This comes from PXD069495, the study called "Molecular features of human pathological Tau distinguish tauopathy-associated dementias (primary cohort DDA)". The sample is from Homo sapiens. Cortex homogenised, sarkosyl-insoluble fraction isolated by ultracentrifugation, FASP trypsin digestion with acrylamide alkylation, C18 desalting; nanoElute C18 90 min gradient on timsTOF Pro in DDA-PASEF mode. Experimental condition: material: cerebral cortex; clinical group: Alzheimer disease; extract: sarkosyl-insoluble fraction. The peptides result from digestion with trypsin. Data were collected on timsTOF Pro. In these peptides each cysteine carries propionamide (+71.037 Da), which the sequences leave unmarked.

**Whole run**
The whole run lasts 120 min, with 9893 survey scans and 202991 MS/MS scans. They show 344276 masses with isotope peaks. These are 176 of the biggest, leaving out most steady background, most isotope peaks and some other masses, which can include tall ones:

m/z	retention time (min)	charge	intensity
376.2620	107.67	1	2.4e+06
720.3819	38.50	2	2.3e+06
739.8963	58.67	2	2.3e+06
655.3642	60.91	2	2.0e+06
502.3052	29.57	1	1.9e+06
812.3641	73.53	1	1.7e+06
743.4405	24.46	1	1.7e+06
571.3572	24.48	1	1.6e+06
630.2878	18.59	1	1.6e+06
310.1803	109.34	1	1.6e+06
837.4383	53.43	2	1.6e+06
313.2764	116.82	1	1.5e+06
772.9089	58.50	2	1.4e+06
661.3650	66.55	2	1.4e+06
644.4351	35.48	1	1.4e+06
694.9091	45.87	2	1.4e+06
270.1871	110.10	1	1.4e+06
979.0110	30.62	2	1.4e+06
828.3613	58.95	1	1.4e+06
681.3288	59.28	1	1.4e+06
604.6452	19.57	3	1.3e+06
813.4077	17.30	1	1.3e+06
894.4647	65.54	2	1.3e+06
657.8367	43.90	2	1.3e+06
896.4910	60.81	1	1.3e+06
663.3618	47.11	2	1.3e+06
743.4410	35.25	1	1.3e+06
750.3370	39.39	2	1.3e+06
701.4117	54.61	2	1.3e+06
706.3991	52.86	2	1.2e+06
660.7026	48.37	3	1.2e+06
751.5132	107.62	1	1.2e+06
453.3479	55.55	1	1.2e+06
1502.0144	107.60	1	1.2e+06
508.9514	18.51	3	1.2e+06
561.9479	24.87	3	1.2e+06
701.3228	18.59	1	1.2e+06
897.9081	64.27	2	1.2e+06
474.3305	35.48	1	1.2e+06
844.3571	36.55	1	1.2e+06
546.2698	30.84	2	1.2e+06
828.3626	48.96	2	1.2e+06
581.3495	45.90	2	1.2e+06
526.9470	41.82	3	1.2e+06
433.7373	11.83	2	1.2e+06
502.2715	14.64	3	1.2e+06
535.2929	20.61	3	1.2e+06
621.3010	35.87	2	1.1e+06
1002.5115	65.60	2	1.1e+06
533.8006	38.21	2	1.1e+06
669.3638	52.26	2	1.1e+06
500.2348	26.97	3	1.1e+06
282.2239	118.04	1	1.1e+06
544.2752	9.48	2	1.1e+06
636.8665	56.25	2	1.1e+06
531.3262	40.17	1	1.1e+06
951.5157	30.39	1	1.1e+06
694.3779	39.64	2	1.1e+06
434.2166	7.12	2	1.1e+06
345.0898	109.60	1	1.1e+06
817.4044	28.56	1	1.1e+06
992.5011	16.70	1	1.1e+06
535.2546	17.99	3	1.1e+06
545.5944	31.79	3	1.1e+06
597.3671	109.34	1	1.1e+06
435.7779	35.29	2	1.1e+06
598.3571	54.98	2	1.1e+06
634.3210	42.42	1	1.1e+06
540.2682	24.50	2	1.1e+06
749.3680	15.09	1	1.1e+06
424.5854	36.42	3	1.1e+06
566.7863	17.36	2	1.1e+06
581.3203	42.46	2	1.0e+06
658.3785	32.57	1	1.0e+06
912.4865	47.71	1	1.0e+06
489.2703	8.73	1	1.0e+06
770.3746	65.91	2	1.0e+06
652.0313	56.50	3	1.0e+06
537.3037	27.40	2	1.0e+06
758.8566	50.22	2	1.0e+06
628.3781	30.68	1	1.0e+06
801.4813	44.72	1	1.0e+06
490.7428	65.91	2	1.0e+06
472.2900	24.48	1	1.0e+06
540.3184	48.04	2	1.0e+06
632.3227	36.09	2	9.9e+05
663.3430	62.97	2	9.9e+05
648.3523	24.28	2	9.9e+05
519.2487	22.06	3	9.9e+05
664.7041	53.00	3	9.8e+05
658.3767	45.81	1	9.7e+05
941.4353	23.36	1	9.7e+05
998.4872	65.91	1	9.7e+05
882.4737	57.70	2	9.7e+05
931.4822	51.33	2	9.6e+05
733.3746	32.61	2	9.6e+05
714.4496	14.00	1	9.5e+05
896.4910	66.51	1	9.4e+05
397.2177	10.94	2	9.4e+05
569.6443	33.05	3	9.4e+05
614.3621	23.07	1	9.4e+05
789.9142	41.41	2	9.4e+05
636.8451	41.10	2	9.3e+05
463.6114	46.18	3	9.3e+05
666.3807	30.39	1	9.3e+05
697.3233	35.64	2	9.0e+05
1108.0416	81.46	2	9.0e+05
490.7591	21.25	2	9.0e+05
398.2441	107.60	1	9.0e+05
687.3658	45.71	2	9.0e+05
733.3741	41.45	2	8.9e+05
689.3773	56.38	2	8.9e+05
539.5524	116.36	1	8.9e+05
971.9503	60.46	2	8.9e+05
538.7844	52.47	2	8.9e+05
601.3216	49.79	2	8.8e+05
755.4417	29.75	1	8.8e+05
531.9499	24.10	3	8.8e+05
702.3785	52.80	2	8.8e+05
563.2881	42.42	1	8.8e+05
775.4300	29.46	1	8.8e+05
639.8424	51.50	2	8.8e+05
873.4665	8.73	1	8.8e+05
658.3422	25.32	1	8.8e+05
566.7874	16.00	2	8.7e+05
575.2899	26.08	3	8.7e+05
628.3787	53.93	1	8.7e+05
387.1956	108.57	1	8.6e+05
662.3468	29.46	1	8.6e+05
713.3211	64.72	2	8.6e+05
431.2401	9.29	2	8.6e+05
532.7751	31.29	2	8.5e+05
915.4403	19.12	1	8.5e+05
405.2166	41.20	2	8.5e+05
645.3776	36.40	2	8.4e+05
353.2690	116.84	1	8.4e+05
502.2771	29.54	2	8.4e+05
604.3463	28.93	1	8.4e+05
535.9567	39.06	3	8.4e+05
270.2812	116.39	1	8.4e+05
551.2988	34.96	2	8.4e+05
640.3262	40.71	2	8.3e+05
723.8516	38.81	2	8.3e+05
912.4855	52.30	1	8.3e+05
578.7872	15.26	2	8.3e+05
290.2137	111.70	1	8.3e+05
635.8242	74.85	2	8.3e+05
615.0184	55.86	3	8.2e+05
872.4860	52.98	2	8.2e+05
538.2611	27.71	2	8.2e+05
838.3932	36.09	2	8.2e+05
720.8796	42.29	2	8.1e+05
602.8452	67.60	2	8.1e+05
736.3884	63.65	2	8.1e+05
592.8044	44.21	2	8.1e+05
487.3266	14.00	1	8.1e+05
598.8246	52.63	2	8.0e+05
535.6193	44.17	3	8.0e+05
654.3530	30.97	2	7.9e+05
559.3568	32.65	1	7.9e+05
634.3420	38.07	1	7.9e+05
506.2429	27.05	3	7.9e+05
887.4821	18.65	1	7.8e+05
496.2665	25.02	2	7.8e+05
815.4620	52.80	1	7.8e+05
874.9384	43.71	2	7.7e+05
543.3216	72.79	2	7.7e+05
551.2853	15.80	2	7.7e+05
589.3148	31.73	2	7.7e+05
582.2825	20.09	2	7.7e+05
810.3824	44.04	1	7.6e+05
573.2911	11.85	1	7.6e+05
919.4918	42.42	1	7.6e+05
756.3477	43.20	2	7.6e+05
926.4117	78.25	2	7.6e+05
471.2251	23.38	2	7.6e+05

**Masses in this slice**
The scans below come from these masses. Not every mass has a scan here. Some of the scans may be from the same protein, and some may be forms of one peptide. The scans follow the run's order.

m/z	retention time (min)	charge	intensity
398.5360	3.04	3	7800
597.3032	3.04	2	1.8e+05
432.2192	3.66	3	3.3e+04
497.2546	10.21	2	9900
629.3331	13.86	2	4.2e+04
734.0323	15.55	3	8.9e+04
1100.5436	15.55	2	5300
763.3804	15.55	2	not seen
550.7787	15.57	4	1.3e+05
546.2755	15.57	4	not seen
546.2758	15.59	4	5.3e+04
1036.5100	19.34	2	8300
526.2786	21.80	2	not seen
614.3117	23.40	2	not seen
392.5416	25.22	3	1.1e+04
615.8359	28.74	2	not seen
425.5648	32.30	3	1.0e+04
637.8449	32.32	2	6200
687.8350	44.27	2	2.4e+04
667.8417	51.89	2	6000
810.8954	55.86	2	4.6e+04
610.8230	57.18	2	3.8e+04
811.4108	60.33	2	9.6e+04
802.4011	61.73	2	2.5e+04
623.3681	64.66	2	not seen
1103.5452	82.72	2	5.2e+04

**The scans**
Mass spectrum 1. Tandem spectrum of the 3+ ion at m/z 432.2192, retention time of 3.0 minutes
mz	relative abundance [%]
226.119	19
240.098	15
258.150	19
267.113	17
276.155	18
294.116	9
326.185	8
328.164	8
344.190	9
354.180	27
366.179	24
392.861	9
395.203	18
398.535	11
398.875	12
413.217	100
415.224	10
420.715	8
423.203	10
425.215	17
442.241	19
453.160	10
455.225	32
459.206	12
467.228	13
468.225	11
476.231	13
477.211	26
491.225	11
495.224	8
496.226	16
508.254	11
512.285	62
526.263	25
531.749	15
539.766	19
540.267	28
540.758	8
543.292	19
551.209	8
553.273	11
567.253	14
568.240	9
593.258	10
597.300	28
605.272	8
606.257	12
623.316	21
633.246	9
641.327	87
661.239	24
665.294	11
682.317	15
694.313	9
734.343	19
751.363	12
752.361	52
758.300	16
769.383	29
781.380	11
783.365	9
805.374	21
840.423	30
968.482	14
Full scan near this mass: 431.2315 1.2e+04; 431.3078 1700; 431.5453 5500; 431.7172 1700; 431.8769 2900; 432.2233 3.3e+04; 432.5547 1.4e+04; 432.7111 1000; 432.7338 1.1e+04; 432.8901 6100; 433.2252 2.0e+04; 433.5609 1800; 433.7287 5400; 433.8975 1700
Potential peptides:
- TPQQAQEVHEK (very high, 99%)
Source protein: Triosephosphate isomerase (TPI1, P60174)
Ions assigned: 226.119 = PQ internal; 276.155 = y2; 328.164 = QQA internal; 354.180 = PQQ internal; 366.179 = EVH internal; 395.203 = y3-H2O; 398.535 = y10³⁺; 413.217 = y3; 420.715 = y7²⁺; 425.215 = PQQA internal; 455.225 = b4; 476.231 = y8-NH3²⁺; 495.224 = EVHE internal; 508.254 = b5-H2O; 512.285 = y4; 526.263 = b5; 539.766 = y9-H2O²⁺; 553.273 = PQQAQ internal; 597.300 = y10²⁺; 623.316 = y5-H2O; 641.327 = y5; 682.317 = PQQAQE internal; 752.361 = y6-NH3; 769.383 = y6; 783.365 = b7; 840.423 = y7; 968.482 = y8

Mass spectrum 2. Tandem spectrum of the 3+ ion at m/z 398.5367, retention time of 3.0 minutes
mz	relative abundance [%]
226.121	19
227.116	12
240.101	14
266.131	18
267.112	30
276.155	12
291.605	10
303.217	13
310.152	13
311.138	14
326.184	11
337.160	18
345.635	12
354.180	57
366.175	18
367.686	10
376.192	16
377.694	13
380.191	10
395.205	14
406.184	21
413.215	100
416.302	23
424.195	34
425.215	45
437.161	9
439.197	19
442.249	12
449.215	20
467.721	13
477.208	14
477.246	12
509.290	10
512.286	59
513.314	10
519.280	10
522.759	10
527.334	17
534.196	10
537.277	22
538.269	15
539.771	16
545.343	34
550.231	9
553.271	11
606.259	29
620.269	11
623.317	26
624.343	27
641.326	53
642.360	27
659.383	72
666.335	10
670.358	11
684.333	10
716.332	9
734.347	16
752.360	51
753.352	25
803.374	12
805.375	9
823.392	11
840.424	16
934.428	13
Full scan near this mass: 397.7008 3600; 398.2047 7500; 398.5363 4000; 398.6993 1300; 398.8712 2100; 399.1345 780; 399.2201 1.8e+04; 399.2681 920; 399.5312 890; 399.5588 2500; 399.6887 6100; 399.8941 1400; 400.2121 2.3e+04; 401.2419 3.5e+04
Relative to scan 1, the neutral mass is about 101.05 Da lighter. Recurring here: that scan's y2, y3, y4, y5 and y7. Shifted by that mass: scan 1's b4 to 354.180 (b3 here), b5 to 425.215 (b4 here).
Potential peptides:
- PQQAQEVHEK (very high, 99%)
Source protein: Triosephosphate isomerase (TPI1, P60174)
Ions assigned: 226.121 = b2; 276.155 = y2; 326.184 = a3; 354.180 = b3; 376.192 = y6-H2O²⁺; 395.205 = y3-H2O; 413.215 = y3; 425.215 = b4; 512.286 = y4; 539.771 = y9-H2O²⁺; 553.271 = b5; 623.317 = y5-H2O; 641.326 = y5; 752.360 = y6-NH3; 823.392 = y7-NH3; 840.424 = y7

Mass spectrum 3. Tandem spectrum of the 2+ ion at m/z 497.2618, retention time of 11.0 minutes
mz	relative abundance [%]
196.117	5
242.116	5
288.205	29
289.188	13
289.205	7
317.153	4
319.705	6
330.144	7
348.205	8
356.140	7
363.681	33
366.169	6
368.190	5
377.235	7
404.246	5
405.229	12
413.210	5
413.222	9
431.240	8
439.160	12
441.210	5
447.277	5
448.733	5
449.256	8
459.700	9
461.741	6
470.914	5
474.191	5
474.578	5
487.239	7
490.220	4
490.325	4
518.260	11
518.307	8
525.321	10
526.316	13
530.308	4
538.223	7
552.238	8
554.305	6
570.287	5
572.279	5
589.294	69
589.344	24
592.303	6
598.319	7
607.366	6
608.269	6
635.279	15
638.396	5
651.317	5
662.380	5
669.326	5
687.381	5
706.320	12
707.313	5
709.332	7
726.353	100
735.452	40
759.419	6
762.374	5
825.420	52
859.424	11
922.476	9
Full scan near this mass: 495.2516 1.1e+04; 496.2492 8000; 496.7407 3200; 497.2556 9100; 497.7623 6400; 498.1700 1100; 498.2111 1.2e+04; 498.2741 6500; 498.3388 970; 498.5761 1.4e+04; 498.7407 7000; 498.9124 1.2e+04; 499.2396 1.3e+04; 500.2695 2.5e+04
Potential peptides:
- APVHADDLR (very high, 99%)
Source protein: Solute carrier family 12 member 2 (SLC12A2, P55011)
Ions assigned: 288.205 = y2; 363.681 = y6²⁺; 405.229 = b4; 413.210 = y7²⁺; 439.160 = HADD internal; 461.741 = y8²⁺; 518.260 = y4; 572.279 = y5-NH3; 589.294 = y5; 635.279 = PVHADD internal; 706.320 = b7; 709.332 = y6-NH3; 726.353 = y6; 825.420 = y7; 922.476 = y8

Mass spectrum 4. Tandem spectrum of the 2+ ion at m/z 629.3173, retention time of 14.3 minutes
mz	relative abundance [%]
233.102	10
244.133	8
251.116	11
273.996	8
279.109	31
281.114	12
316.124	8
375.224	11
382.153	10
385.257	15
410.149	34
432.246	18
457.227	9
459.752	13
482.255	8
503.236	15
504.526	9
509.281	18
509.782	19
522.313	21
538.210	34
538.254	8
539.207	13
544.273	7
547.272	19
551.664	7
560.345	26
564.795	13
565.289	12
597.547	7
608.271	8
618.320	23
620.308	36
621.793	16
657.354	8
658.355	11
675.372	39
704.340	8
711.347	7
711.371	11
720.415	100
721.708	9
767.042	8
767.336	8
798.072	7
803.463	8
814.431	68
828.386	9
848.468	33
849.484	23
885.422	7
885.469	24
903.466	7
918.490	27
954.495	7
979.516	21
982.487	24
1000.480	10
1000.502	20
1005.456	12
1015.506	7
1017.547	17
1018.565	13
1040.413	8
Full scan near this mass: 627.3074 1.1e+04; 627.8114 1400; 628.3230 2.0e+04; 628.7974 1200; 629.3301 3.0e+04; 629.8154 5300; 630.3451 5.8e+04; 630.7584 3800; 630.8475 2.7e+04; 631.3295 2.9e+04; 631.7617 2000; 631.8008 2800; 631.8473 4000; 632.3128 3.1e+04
Potential peptides:
- KDEAPVADGVEK (very high, 99%)
Source protein: Neuromodulin (GAP43, P17677)
Ions assigned: 244.133 = b2; 375.224 = y3; 432.246 = y4; 547.272 = y5; 618.320 = y6; 620.308 = parent-H2O²⁺; 711.371 = b7; 814.431 = y8; 885.469 = y9; 954.495 = a10; 982.487 = b10

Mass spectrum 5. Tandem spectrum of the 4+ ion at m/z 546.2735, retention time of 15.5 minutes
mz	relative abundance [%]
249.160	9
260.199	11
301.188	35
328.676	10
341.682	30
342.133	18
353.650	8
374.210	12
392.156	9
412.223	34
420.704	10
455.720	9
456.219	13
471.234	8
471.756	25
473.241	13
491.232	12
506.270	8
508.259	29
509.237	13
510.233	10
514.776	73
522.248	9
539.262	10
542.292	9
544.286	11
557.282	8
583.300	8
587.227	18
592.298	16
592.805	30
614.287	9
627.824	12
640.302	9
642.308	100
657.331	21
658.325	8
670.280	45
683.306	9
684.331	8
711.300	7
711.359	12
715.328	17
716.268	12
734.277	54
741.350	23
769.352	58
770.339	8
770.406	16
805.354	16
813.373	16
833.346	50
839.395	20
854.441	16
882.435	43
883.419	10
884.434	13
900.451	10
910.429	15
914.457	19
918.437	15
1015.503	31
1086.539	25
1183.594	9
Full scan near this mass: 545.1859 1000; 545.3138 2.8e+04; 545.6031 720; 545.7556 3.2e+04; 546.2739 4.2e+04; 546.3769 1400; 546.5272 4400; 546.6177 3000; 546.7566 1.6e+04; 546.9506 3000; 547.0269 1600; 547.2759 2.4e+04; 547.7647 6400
Potential peptides:
- KGEGTT[Dehydrated]TAEAAPATGSKPDEPGK (very low, 15%)
- KGEGTTT[Dehydrated]AEAAPATGSKPDEPGK (very low, 15%)
Source protein: Neuromodulin (GAP43, P17677), if the peptide is right
Ions assigned for the leading candidate: 301.188 = y3; 412.223 = y4-H2O; 420.704 = y8-NH3²⁺; 455.720 = b10-H2O²⁺; 473.241 = b5; 491.232 = b11-H2O²⁺; 508.259 = y10²⁺; 542.292 = PATGSK internal; 583.300 = y12-H2O²⁺; 592.298 = y12²⁺; 627.824 = y13²⁺; 640.302 = b7-NH3; 642.308 = y6; 657.331 = b7; 770.406 = y7; 839.395 = b9-H2O; 910.429 = b10-H2O; 914.457 = y9; 1015.503 = y10; 1086.539 = y11; 1183.594 = y12

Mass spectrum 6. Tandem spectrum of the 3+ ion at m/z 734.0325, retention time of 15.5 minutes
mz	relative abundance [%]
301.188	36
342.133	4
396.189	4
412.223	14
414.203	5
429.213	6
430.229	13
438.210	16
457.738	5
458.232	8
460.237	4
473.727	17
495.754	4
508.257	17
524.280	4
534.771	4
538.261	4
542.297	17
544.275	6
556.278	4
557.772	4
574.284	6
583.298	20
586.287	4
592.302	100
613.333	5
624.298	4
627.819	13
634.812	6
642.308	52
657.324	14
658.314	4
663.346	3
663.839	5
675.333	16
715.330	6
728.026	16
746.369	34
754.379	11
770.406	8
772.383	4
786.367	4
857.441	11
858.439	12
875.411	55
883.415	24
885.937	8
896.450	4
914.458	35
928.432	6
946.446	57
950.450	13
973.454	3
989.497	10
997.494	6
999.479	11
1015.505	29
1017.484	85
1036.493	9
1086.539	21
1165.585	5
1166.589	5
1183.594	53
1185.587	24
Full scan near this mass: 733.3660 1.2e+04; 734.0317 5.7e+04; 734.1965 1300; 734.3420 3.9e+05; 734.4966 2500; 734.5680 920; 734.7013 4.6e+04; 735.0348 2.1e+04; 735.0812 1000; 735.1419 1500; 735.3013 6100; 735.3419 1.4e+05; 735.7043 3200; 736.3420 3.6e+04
Potential peptides:
- KGEGTTTAEAAPATGSKPDEPGK (very high, 99%)
Source protein: Neuromodulin (GAP43, P17677)
Ions assigned: 301.188 = y3; 412.223 = y4-H2O; 430.229 = y4; 438.210 = b9²⁺; 457.738 = y9²⁺; 473.727 = b10²⁺; 508.257 = y10²⁺; 534.771 = y11-H2O²⁺; 542.297 = PATGSK internal; 556.278 = b6-H2O; 557.772 = b12²⁺; 574.284 = b6; 583.298 = y12-H2O²⁺; 592.302 = y12²⁺; 624.298 = y6-H2O; 627.819 = y13²⁺; 634.812 = b14-H2O²⁺; 642.308 = y6; 657.324 = b7-H2O; 663.346 = y14²⁺; 675.333 = b7; 728.026 = parent-H2O³⁺; 746.369 = b8; 754.379 = y16-H2O²⁺; 770.406 = y7; 857.441 = y8; 858.439 = y8 M+1; 875.411 = b9; 885.937 = b19²⁺; 896.450 = y9-H2O; 914.458 = y9; 928.432 = b10-H2O; 946.446 = b10; 950.450 = b20²⁺; 989.497 = a11; 997.494 = y10-H2O; 999.479 = b11-H2O; 1015.505 = y10; 1017.484 = b11; 1036.493 = y22²⁺; 1086.539 = y11; 1165.585 = y12-H2O; 1166.589 = y12-H2O M+1; 1183.594 = y12; 1185.587 = b13

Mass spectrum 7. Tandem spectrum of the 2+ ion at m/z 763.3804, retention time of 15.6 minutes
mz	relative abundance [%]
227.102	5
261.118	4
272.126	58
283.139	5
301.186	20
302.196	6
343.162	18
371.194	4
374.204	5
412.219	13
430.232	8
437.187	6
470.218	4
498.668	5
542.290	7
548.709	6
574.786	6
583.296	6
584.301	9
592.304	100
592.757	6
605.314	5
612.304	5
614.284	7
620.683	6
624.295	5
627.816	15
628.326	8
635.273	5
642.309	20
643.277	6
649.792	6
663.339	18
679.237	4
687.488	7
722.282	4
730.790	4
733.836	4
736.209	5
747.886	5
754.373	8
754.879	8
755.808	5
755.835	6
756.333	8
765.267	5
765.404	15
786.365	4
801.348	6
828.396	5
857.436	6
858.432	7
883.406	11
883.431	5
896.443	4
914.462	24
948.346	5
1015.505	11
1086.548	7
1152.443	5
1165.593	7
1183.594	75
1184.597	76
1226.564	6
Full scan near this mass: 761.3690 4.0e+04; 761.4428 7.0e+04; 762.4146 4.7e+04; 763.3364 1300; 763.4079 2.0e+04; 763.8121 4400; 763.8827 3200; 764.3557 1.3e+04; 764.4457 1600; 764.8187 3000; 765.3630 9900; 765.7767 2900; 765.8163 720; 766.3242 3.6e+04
Against scan 6, this peptide measures about 674.33 Da lighter. Recurring here: scan 6's y8, y9, y10, y11, y12, y12²⁺, y13²⁺ and y14²⁺. Shifted by that mass: that scan's b11 to 343.162 (b4 here).
Potential peptides:
- AEAAPATGSKPDEPGK (very high, 99%)
Source protein: Neuromodulin (GAP43, P17677)
Ions assigned: 227.102 = EP internal; 272.126 = b3; 301.186 = y3; 343.162 = b4; 374.204 = TGSK internal; 412.219 = y4-H2O; 430.232 = y4; 583.296 = y12-H2O²⁺; 584.301 = a7; 592.304 = y12²⁺; 612.304 = b7; 624.295 = y6-H2O; 627.816 = y13²⁺; 642.309 = y6; 663.339 = y14²⁺; 754.373 = parent-H2O²⁺; 754.879 = parent-NH3²⁺; 857.436 = y8; 858.432 = y8 M+1; 896.443 = y9-H2O; 914.462 = y9; 1015.505 = y10; 1086.548 = y11; 1165.593 = y12-H2O; 1183.594 = y12; 1184.597 = y12 M+1

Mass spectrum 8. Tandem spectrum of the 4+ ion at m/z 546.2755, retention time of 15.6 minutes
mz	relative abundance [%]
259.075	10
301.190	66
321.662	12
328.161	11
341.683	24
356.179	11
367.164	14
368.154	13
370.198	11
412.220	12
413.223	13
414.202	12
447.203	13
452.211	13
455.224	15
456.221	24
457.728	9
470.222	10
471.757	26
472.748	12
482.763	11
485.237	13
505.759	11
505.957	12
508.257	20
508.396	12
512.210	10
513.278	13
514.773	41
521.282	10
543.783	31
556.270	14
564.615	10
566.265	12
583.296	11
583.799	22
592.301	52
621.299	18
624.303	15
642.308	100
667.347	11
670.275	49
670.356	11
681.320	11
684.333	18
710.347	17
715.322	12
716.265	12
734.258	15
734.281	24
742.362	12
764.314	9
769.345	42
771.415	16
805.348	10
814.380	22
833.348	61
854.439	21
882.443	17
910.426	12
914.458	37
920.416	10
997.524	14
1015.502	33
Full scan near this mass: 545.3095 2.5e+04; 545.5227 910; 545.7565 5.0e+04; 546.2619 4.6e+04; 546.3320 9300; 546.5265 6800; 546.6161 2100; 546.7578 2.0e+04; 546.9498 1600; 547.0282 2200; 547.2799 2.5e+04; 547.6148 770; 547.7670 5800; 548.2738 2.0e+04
Potential peptides:
- KGEGT[Dehydrated]TTAEAAPATGSKPDEPGK (very low, 15%)
- KGEGTT[Dehydrated]TAEAAPATGSKPDEPGK (very low, 10%)
- KGEGTTT[Dehydrated]AEAAPATGSKPDEPGK (very low, 10%)
- KGE[Dehydrated]GTTTAEAAPATGSKPDEPGK (very low, 5%)
Source protein: Neuromodulin (GAP43, P17677), if the peptide is right
Ions assigned for the leading candidate: 301.190 = y3; 321.662 = y6²⁺; 412.220 = y4-H2O; 455.224 = b5; 457.728 = y9²⁺; 470.222 = KPDE internal; 508.257 = y10²⁺; 543.783 = y11²⁺; 556.270 = b6; 583.296 = y12-H2O²⁺; 583.799 = y12-NH3²⁺; 592.301 = y12²⁺; 624.303 = y6-H2O; 642.308 = y6; 710.347 = b8-H2O; 910.426 = b10-H2O; 914.458 = y9; 1015.502 = y10

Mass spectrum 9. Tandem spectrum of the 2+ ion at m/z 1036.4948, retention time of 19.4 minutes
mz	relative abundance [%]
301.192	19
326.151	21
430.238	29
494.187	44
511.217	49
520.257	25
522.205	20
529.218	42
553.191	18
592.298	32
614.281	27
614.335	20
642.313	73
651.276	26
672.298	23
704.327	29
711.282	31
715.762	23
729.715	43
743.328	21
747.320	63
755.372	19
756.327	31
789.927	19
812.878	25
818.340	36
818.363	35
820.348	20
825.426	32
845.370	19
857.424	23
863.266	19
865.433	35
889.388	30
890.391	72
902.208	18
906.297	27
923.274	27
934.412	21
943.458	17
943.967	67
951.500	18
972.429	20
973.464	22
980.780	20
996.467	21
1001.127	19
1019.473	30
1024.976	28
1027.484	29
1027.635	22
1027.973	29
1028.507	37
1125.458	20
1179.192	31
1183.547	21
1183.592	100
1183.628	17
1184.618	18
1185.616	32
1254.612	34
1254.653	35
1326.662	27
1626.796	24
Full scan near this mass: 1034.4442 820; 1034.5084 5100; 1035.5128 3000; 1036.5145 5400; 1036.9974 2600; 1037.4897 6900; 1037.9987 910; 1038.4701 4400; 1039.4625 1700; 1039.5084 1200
Compared with scan 6, this peptide measures about 128.10 Da lighter. Shared peaks include that scan's y3, y4, y6, y8, y12 and y12²⁺. Shifted by that mass: that scan's b9 to 747.320 (b8 here), b10 to 818.363 (b9 here), b11 to 889.388 (b10 here).
Potential peptides:
- GEGTTTAEAAPATGSKPDEPGK (high, 90%)
Source protein: Neuromodulin (GAP43, P17677)
Ions assigned: 301.192 = y3; 430.238 = y4; 529.218 = b6-H2O; 592.298 = y12²⁺; 642.313 = y6; 747.320 = b8; 755.372 = b17-H2O²⁺; 812.878 = b18-H2O²⁺; 818.363 = b9; 857.424 = y8; 889.388 = b10; 943.458 = y20²⁺; 1027.484 = parent-H2O²⁺; 1027.973 = parent-NH3²⁺; 1183.592 = y12; 1254.653 = y13; 1626.796 = y17

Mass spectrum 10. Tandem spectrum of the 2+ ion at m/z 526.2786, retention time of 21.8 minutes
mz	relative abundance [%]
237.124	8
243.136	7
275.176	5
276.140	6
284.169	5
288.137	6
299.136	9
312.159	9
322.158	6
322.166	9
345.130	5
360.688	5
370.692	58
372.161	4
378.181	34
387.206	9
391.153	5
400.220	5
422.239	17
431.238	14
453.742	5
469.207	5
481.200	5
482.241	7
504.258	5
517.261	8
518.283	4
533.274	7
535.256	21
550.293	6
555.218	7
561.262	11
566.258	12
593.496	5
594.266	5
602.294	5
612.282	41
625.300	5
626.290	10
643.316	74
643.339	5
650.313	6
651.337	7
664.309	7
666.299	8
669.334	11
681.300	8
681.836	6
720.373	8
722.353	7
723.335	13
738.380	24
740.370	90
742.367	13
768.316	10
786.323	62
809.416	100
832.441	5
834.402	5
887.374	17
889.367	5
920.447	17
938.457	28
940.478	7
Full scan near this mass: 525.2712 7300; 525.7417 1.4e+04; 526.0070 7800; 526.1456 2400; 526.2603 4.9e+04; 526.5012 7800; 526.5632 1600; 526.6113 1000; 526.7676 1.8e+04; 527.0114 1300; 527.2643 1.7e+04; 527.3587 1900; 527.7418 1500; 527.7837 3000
Potential peptides:
- LEASTQFQK (very high, 99%)
Source protein: Solute carrier family 12 member 2 (SLC12A2, P55011)
Ions assigned: 243.136 = b2; 275.176 = y2; 360.688 = y6-H2O²⁺; 422.239 = y3; 517.261 = parent-H2O²⁺; 533.274 = y4-NH3; 550.293 = y4; 651.337 = y5; 720.373 = y6-H2O; 738.380 = y6; 809.416 = y7; 920.447 = y8-H2O; 938.457 = y8

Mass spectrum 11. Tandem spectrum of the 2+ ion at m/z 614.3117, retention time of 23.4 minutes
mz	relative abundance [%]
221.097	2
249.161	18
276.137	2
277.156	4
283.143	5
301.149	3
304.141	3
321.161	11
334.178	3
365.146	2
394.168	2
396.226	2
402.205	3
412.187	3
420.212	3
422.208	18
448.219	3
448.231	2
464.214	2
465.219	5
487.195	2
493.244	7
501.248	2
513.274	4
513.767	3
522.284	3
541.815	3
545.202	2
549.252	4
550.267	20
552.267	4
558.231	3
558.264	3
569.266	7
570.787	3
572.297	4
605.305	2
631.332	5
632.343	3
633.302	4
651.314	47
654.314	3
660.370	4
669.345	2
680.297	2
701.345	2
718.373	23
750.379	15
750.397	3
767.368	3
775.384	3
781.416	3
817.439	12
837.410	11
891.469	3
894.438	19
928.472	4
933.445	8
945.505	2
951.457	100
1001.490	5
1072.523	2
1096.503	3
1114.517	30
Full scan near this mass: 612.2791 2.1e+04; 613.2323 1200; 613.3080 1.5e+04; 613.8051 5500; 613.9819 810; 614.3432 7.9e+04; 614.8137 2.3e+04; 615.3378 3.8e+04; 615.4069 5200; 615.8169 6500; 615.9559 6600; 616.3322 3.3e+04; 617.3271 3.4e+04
Potential peptides:
- IYGGSVTGATCK (very high, 99%)
Source protein: Triosephosphate isomerase (TPI1, P60174)
Ions assigned: 249.161 = a2; 277.156 = b2; 301.149 = GGSV internal; 321.161 = y2; 334.178 = b3; 365.146 = YGGS internal; 422.208 = y3; 493.244 = y4; 549.252 = y11-NH3²⁺; 550.267 = y5; 605.305 = parent-H2O²⁺; 633.302 = y6-H2O; 651.314 = y6; 750.379 = y7; 837.410 = y8; 894.438 = y9; 933.445 = y10-H2O; 951.457 = y10; 1096.503 = y11-H2O; 1114.517 = y11

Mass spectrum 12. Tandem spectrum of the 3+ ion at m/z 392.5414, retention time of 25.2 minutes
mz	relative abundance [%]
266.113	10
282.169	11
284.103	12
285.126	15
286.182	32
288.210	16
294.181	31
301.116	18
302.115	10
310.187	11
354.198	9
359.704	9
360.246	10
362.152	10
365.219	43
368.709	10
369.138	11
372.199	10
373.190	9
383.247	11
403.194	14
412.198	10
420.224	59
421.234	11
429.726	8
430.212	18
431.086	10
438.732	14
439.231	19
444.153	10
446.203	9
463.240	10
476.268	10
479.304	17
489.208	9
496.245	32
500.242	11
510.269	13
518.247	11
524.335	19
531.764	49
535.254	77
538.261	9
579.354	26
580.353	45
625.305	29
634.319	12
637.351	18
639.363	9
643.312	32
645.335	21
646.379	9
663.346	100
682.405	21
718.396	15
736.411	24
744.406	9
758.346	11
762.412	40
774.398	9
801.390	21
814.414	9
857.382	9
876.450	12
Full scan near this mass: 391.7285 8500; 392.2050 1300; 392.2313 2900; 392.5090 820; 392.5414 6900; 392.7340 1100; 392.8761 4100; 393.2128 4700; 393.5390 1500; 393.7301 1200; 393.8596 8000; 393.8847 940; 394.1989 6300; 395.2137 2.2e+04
Potential peptides:
- IADNVKDWSK (very high, 99%)
Source protein: Triosephosphate isomerase (TPI1, P60174)
Ions assigned: 301.116 = ADN internal; 403.194 = y3-NH3; 420.224 = y3; 429.726 = y7-H2O²⁺; 430.212 = KDW internal; 438.732 = y7²⁺; 496.245 = y8²⁺; 531.764 = y9²⁺; 535.254 = y4; 645.335 = y5-H2O; 663.346 = y5; 744.406 = y6-H2O; 762.412 = y6; 876.450 = y7

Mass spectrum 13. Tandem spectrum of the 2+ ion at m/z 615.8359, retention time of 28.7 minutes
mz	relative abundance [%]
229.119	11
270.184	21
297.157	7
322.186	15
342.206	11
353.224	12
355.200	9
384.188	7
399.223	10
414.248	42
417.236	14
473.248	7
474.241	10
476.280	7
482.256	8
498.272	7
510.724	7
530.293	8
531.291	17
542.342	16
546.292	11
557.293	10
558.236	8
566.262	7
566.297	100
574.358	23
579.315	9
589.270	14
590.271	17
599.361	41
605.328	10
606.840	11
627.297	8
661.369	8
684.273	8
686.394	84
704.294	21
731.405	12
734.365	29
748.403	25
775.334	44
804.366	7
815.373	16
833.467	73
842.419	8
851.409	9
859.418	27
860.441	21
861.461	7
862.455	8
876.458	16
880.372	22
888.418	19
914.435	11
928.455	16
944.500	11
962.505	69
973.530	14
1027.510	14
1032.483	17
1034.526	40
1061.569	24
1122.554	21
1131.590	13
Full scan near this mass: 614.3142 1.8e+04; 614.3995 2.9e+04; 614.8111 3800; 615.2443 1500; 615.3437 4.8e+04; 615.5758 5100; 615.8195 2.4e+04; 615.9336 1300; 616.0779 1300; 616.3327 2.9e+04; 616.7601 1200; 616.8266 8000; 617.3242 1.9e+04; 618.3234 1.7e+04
Potential peptides:
- VPASQCGSLIGK (very high, 99%)
Source protein: Poly(rC)-binding protein 2 (PCBP2, Q15366) (or a close relative)
Ions assigned: 355.200 = b4; 384.188 = PASQ internal; 473.248 = y9-H2O²⁺; 482.256 = y9²⁺; 557.293 = y11-H2O²⁺; 558.236 = PASQC internal; 566.297 = y11²⁺; 574.358 = y6; 748.403 = y7; 859.418 = y8-NH3; 876.458 = y8; 914.435 = b9; 1027.510 = b10; 1034.526 = y10; 1131.590 = y11

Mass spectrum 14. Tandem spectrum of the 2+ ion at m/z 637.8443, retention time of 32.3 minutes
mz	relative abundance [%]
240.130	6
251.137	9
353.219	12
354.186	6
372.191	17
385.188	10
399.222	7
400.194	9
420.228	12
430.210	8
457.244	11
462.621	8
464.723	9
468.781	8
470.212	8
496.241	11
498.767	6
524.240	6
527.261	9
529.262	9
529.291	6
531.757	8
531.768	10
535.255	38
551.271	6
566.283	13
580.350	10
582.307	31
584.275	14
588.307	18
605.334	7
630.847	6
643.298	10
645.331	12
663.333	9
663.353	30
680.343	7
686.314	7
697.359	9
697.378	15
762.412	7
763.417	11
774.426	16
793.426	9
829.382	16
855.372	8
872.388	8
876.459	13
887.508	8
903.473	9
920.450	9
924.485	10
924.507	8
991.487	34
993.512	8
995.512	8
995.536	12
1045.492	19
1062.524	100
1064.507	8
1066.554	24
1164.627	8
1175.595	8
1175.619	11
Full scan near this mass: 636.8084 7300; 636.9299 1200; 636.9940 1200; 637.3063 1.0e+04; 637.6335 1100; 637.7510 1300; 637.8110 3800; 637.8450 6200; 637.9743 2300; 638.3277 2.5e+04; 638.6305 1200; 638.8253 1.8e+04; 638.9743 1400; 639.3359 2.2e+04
Compared with scan 12, this peptide measures about 99.07 Da heavier. Shared peaks include that scan's y3, y4, y5, y6, y7, y8²⁺ and y9²⁺.
Potential peptides:
- VIADNVKDWSK (very high, 99%)
Source protein: Triosephosphate isomerase (TPI1, P60174)
Ions assigned: 399.222 = b4; 420.228 = y3; 430.210 = KDW internal; 457.244 = DNVK internal; 496.241 = y8²⁺; 531.768 = y9²⁺; 535.255 = y4; 588.307 = y10²⁺; 645.331 = y5-H2O; 663.353 = y5; 762.412 = y6; 876.459 = y7; 991.487 = y8; 1045.492 = y9-NH3; 1062.524 = y9; 1175.595 = y10

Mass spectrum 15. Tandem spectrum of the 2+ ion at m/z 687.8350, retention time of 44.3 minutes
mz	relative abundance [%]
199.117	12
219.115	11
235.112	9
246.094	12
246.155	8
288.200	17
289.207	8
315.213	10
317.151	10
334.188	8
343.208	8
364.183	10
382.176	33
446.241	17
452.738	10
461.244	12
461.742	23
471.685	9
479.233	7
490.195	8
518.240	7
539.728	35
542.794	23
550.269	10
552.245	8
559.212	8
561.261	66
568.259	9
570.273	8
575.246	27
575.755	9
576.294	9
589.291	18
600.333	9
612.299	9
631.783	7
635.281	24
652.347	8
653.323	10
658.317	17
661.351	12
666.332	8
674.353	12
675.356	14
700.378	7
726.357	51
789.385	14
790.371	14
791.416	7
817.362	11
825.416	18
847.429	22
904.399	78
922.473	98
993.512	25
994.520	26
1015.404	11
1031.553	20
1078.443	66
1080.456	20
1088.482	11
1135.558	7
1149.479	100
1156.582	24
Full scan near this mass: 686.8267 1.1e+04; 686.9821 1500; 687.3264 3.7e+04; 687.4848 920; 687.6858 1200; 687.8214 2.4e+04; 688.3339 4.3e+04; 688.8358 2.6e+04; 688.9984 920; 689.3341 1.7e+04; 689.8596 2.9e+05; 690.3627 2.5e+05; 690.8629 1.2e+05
Relative to scan 3, the neutral mass is about 381.15 Da heavier. Shared peaks include scan 3's y2, y5, y6, y7, y8 and y8²⁺.
Potential peptides:
- AFYAPVHADDLR (high, 90%)
Source protein: Solute carrier family 12 member 2 (SLC12A2, P55011)
Ions assigned: 219.115 = b2; 288.200 = y2; 334.188 = PVH internal; 382.176 = b3; 452.738 = y8-H2O²⁺; 461.742 = y8²⁺; 479.233 = FYAP internal; 550.269 = b5; 570.273 = y10-NH3²⁺; 589.291 = y5; 635.281 = PVHADD internal; 726.357 = y6; 825.416 = y7; 922.473 = y8; 993.512 = y9; 994.520 = y9 M+1; 1156.582 = y10
Probable second peptide in the scan: ILACDDLDEAAR [z=2] - 246.155 = y2; 561.261 = y5; 904.399 = y8; 1078.443 = y9; 1149.479 = y10

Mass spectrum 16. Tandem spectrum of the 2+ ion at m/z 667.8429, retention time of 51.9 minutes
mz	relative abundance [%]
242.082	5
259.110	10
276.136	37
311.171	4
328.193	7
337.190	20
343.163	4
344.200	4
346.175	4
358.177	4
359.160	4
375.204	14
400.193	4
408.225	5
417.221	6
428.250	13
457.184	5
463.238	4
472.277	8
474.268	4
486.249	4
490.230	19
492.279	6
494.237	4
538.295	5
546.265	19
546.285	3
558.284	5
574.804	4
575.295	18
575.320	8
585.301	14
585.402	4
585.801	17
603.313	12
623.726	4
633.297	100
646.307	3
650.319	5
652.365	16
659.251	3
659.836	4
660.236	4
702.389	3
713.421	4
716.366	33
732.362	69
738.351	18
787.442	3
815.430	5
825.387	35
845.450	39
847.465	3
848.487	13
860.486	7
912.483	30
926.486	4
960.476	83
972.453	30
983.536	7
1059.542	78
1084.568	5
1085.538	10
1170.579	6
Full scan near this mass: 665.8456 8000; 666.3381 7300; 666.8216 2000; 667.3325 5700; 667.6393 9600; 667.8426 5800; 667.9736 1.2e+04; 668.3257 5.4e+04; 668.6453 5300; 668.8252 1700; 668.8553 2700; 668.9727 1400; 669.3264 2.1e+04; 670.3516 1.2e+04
Potential peptides:
- FQVDLVSENAGR (very high, 99%)
Source protein: Solute carrier family 12 member 2 (SLC12A2, P55011)
Ions assigned: 259.110 = b2-NH3; 276.136 = b2; 343.163 = QVD internal; 358.177 = b3-NH3; 375.204 = b3; 400.193 = y4-NH3; 417.221 = y4; 490.230 = b4; 546.265 = y5; 575.320 = a5; 585.301 = b5-H2O; 603.313 = b5; 633.297 = y6; 702.389 = b6; 732.362 = y7; 845.450 = y8; 960.476 = y9; 1059.542 = y10; 1085.538 = b10-H2O; 1170.579 = y11-NH3

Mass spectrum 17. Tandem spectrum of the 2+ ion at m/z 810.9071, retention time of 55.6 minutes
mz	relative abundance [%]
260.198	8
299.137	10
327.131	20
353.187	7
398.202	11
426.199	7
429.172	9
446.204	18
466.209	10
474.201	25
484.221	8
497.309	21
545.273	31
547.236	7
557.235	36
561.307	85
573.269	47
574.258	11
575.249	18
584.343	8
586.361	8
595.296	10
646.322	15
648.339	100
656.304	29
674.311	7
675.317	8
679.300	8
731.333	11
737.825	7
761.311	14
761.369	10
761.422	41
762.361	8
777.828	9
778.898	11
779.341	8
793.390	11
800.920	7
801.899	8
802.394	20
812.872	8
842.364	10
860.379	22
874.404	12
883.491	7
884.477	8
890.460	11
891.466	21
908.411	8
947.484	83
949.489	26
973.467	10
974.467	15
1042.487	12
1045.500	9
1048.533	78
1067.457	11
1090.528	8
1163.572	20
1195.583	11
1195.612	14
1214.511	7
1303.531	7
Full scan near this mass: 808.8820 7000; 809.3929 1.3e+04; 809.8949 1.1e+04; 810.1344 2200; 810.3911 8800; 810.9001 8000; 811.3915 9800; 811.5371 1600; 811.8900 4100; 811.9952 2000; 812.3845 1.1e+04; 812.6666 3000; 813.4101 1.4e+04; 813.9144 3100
Potential peptides:
- VTN[Ammonia-loss]GAFTGEISP[Oxidation]GMIK (low, 60%)
- VTN[Ammonia-loss]GAFTGEISPGM[Oxidation]IK (very low, 15%)
Source protein: Triosephosphate isomerase (TPI1, P60174), if the peptide is right
Ions assigned for the leading candidate: 260.198 = y2; 327.131 = TN[Ammonia-loss]GA internal; 398.202 = a5; 426.199 = b5; 545.273 = a6; 561.307 = y5; 573.269 = b6; 646.322 = a7; 648.339 = y6; 656.304 = b7-H2O; 674.311 = b7; 731.333 = b8; 761.369 = y15²⁺; 761.422 = y7; 801.899 = parent-H2O²⁺; 802.394 = parent-NH3²⁺; 842.364 = b9-H2O; 860.379 = b9; 890.460 = y8; 947.484 = y9; 973.467 = b10; 1042.487 = b11-H2O; 1048.533 = y10; 1195.612 = y11

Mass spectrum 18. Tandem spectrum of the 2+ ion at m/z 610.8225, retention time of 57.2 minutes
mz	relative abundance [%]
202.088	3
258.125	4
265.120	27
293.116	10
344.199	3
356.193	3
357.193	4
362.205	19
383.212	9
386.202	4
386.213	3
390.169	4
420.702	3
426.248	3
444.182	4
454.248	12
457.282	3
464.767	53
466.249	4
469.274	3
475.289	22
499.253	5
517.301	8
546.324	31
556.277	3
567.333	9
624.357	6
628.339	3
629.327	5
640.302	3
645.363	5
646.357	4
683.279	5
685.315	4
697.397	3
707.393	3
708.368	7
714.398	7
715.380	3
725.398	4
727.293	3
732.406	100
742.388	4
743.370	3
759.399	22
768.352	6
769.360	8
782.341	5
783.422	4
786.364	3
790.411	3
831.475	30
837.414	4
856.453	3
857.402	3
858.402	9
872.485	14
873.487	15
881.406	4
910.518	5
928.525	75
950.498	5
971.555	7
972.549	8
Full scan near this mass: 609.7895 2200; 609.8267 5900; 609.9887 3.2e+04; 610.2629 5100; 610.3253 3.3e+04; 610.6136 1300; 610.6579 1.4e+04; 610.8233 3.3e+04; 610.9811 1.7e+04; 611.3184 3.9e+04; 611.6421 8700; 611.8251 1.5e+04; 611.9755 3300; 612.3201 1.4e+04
Potential peptides:
- YEPVWAIGTGK (very high, 99%)
Source protein: Triosephosphate isomerase (TPI1, P60174)
Ions assigned: 258.125 = WA internal; 265.120 = a2; 293.116 = b2; 344.199 = y4-H2O; 357.193 = VWA internal; 362.205 = y4; 383.212 = PVW internal; 390.169 = b3; 454.248 = PVWA internal; 457.282 = y5-H2O; 464.767 = y9²⁺; 475.289 = y5; 546.324 = y6; 567.333 = PVWAI internal; 624.357 = PVWAIG internal; 714.398 = y7-H2O; 715.380 = y7-NH3; 732.406 = y7; 831.475 = y8; 910.518 = y9-H2O; 928.525 = y9

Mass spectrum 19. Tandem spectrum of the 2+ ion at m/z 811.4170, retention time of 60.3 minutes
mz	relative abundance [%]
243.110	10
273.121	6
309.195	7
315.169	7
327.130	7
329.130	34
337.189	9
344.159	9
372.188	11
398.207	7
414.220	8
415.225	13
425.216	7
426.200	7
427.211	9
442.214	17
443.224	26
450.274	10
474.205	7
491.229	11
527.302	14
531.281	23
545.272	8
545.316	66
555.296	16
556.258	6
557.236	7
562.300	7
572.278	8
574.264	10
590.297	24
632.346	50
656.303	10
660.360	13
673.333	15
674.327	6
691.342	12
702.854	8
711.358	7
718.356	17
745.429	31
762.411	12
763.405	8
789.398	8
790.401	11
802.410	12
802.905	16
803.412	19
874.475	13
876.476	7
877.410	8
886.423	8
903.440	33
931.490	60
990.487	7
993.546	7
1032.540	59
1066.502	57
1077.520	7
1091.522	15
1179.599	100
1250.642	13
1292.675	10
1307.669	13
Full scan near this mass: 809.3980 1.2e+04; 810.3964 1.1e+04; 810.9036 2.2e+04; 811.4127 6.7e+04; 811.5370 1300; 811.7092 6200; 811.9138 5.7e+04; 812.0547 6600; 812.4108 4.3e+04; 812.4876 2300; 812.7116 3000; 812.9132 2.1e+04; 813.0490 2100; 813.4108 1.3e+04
Potential peptides:
- VTNGAFTGEISPGMIK (very high, 99%)
Source protein: Triosephosphate isomerase (TPI1, P60174)
Ions assigned: 243.110 = NGA internal; 273.121 = TNG internal; 315.169 = b3; 344.159 = TNGA internal; 372.188 = b4; 425.216 = b5-H2O; 426.200 = b5-NH3; 443.224 = b5; 545.316 = y5; 562.300 = a6; 572.278 = b6-H2O; 590.297 = b6; 632.346 = y6; 673.333 = b7-H2O; 674.327 = b7-NH3; 691.342 = b7; 702.854 = y14-NH3²⁺; 711.358 = y14²⁺; 745.429 = y7; 802.410 = parent-H2O²⁺; 802.905 = parent-NH3²⁺; 803.412 = parent-NH3²⁺ M+1; 874.475 = y8; 877.410 = b9; 931.490 = y9; 990.487 = b10; 1032.540 = y10; 1077.520 = b11; 1179.599 = y11; 1250.642 = y12; 1307.669 = y13

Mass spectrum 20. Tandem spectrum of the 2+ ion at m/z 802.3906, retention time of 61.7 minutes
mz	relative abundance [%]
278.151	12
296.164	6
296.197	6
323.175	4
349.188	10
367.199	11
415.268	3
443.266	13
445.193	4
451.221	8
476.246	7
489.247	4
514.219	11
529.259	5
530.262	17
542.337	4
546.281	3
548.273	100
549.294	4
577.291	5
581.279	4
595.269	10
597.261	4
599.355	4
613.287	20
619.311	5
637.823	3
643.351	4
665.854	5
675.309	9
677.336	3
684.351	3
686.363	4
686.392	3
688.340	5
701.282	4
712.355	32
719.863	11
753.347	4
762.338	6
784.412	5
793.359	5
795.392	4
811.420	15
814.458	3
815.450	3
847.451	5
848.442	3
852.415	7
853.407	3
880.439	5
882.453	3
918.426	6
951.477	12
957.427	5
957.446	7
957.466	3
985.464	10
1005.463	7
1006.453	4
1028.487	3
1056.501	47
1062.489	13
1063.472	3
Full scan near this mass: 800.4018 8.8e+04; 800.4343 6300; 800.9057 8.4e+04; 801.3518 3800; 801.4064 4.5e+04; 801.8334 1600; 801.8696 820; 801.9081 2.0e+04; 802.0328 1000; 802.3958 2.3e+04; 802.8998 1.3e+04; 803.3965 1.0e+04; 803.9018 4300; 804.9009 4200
Potential peptides:
- VPADTEVVCAPPTAY (high, 90%)
Source protein: Triosephosphate isomerase (TPI1, P60174)
Ions assigned: 278.151 = PPT-H2O internal; 296.164 = PPT internal; 367.199 = APPT internal; 445.193 = DTEV internal; 451.221 = y4; 514.219 = PADTE internal; 530.262 = y5-H2O; 548.273 = y5; 595.269 = b6-H2O; 613.287 = b6; 619.311 = y6; 712.355 = b7; 793.359 = y7; 811.420 = b8; 985.464 = b9; 1056.501 = b10

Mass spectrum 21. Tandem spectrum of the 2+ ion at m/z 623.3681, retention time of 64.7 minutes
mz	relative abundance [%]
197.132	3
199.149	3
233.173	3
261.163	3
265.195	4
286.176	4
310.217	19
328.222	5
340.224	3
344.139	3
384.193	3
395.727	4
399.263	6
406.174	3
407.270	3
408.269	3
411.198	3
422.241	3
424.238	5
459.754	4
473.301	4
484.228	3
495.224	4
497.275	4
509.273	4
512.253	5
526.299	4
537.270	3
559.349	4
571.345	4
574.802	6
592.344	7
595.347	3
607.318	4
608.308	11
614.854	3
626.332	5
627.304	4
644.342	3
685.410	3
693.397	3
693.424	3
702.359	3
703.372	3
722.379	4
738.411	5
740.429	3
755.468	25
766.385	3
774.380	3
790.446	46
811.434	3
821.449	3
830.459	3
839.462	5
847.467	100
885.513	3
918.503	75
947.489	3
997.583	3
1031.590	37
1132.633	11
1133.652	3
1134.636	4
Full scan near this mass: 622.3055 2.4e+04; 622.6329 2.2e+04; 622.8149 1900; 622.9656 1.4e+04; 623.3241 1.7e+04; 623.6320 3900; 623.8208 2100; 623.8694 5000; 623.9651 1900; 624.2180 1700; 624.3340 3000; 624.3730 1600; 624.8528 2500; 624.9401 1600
Potential peptides:
- ITLAGPTNAIFK (very high, 99%)
Source protein: Poly(rC)-binding protein 2 (PCBP2, Q15366)
Ions assigned: 197.132 = b2-H2O; 286.176 = TLA internal; 310.217 = b3-H2O; 328.222 = b3; 395.727 = y7²⁺; 399.263 = b4; 407.270 = y3; 424.238 = y8²⁺; 459.754 = y9²⁺; 497.275 = PTNAI internal; 592.344 = y5; 614.854 = parent-NH3²⁺; 644.342 = PTNAIF internal; 693.397 = y6; 790.446 = y7; 821.449 = b9-H2O; 839.462 = b9; 847.467 = y8; 918.503 = y9; 1031.590 = y10; 1132.633 = y11

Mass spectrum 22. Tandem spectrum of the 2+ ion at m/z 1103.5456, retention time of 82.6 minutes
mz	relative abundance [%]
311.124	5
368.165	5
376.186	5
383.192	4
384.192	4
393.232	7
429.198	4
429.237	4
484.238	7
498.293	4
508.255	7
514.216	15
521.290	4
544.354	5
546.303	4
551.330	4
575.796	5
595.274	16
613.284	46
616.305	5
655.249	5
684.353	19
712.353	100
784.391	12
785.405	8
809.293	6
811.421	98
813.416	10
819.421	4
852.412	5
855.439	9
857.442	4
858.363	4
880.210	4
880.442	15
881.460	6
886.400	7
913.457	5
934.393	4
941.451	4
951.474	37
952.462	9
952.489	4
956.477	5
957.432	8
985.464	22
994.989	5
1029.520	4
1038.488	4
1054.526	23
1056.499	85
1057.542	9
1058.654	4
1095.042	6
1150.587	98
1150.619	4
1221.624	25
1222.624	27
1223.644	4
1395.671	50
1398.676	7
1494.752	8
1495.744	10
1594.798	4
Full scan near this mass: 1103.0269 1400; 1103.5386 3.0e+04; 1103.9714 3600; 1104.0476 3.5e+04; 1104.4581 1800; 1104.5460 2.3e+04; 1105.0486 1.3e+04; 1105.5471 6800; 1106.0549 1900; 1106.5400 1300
Relative to scan 20, the neutral mass is about 602.31 Da heavier. Shared peaks include scan 20's b6, b7, b8, b9 and b10. Shifted by that mass: scan 20's y5 to 1150.587 (y10 here), y6 to 1221.624 (y11 here), y7 to 1395.671 (y12 here).
Potential peptides:
- VPADTEVVCAPPTAYIDFAR (very high, 99%)
Source protein: Triosephosphate isomerase (TPI1, P60174)
Ions assigned: 376.186 = IDF internal; 383.192 = b4; 393.232 = y3; 484.238 = b5; 508.255 = y4; 514.216 = PADTE internal; 575.796 = y10²⁺; 595.274 = b6-H2O; 613.284 = b6; 684.353 = a7; 712.353 = b7; 784.391 = y6; 811.421 = b8; 855.439 = y7; 956.477 = y8; 985.464 = b9; 1038.488 = b10-H2O; 1056.499 = b10; 1095.042 = parent-NH3²⁺; 1150.587 = y10; 1221.624 = y11; 1222.624 = y11 M+1; 1395.671 = y12; 1494.752 = y13; 1495.744 = y13 M+1

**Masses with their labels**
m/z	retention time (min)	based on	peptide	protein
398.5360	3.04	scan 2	PQQAQEVHEK	TPI1
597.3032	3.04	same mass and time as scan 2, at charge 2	PQQAQEVHEK	TPI1
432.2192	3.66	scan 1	TPQQAQEVHEK	TPI1
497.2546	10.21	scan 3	APVHADDLR	SLC12A2
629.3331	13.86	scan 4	KDEAPVADGVEK	GAP43
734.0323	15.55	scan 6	KGEGTTTAEAAPATGSKPDEPGK	GAP43
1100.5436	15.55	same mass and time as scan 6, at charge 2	KGEGTTTAEAAPATGSKPDEPGK	GAP43
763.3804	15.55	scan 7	AEAAPATGSKPDEPGK	GAP43
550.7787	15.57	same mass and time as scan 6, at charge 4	KGEGTTTAEAAPATGSKPDEPGK	GAP43
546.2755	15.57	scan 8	KGEGT[Dehydrated]TTAEAAPATGSKPDEPGK (only a guess)	GAP43, if the peptide is right
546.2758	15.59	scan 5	KGEGTT[Dehydrated]TAEAAPATGSKPDEPGK (only a guess)	GAP43, if the peptide is right
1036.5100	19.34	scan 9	GEGTTTAEAAPATGSKPDEPGK	GAP43
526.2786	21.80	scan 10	LEASTQFQK	SLC12A2
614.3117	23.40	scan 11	IYGGSVTGATCK	TPI1
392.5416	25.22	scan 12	IADNVKDWSK	TPI1
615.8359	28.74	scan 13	VPASQCGSLIGK	PCBP2 (or a close relative)
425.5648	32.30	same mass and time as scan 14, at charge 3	VIADNVKDWSK	TPI1
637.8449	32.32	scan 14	VIADNVKDWSK	TPI1
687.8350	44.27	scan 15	AFYAPVHADDLR	SLC12A2
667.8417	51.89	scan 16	FQVDLVSENAGR	SLC12A2
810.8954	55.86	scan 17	VTN[Ammonia-loss]GAFTGEISP[Oxidation]GMIK (uncertain)	TPI1, if the peptide is right
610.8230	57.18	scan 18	YEPVWAIGTGK	TPI1
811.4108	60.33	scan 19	VTNGAFTGEISPGMIK	TPI1
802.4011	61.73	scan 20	VPADTEVVCAPPTAY	TPI1
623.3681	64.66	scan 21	ITLAGPTNAIFK	PCBP2
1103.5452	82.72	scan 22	VPADTEVVCAPPTAYIDFAR	TPI1

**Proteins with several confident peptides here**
- Scans 1, 2, 11, 12, 14, 18, 19, 20 and 22: 9 peptides of Triosephosphate isomerase (TPI1, P60174). These scans cover residues 34-53, 70-85, 150-160, 165-175, 178-188 and 208-219 of its 249 residues. Scan 17 may belong here too.
- Scans 3, 10, 15 and 16: 4 peptides of Solute carrier family 12 member 2 (SLC12A2, P55011). These scans cover residues 81-92, 853-864 and 1009-1017 of its 1212 residues.
- Scans 4, 6, 7 and 9: 4 peptides of Neuromodulin (GAP43, P17677). These scans cover residues 69-103 of its 238 residues. Scans 5 and 8 may belong here too.
- Scans 13 and 21: 2 peptides of Poly(rC)-binding protein 2 (PCBP2, Q15366). These scans cover residues 59-70 and 104-115 of its 365 residues. 1 of the peptides could also come from a close relative.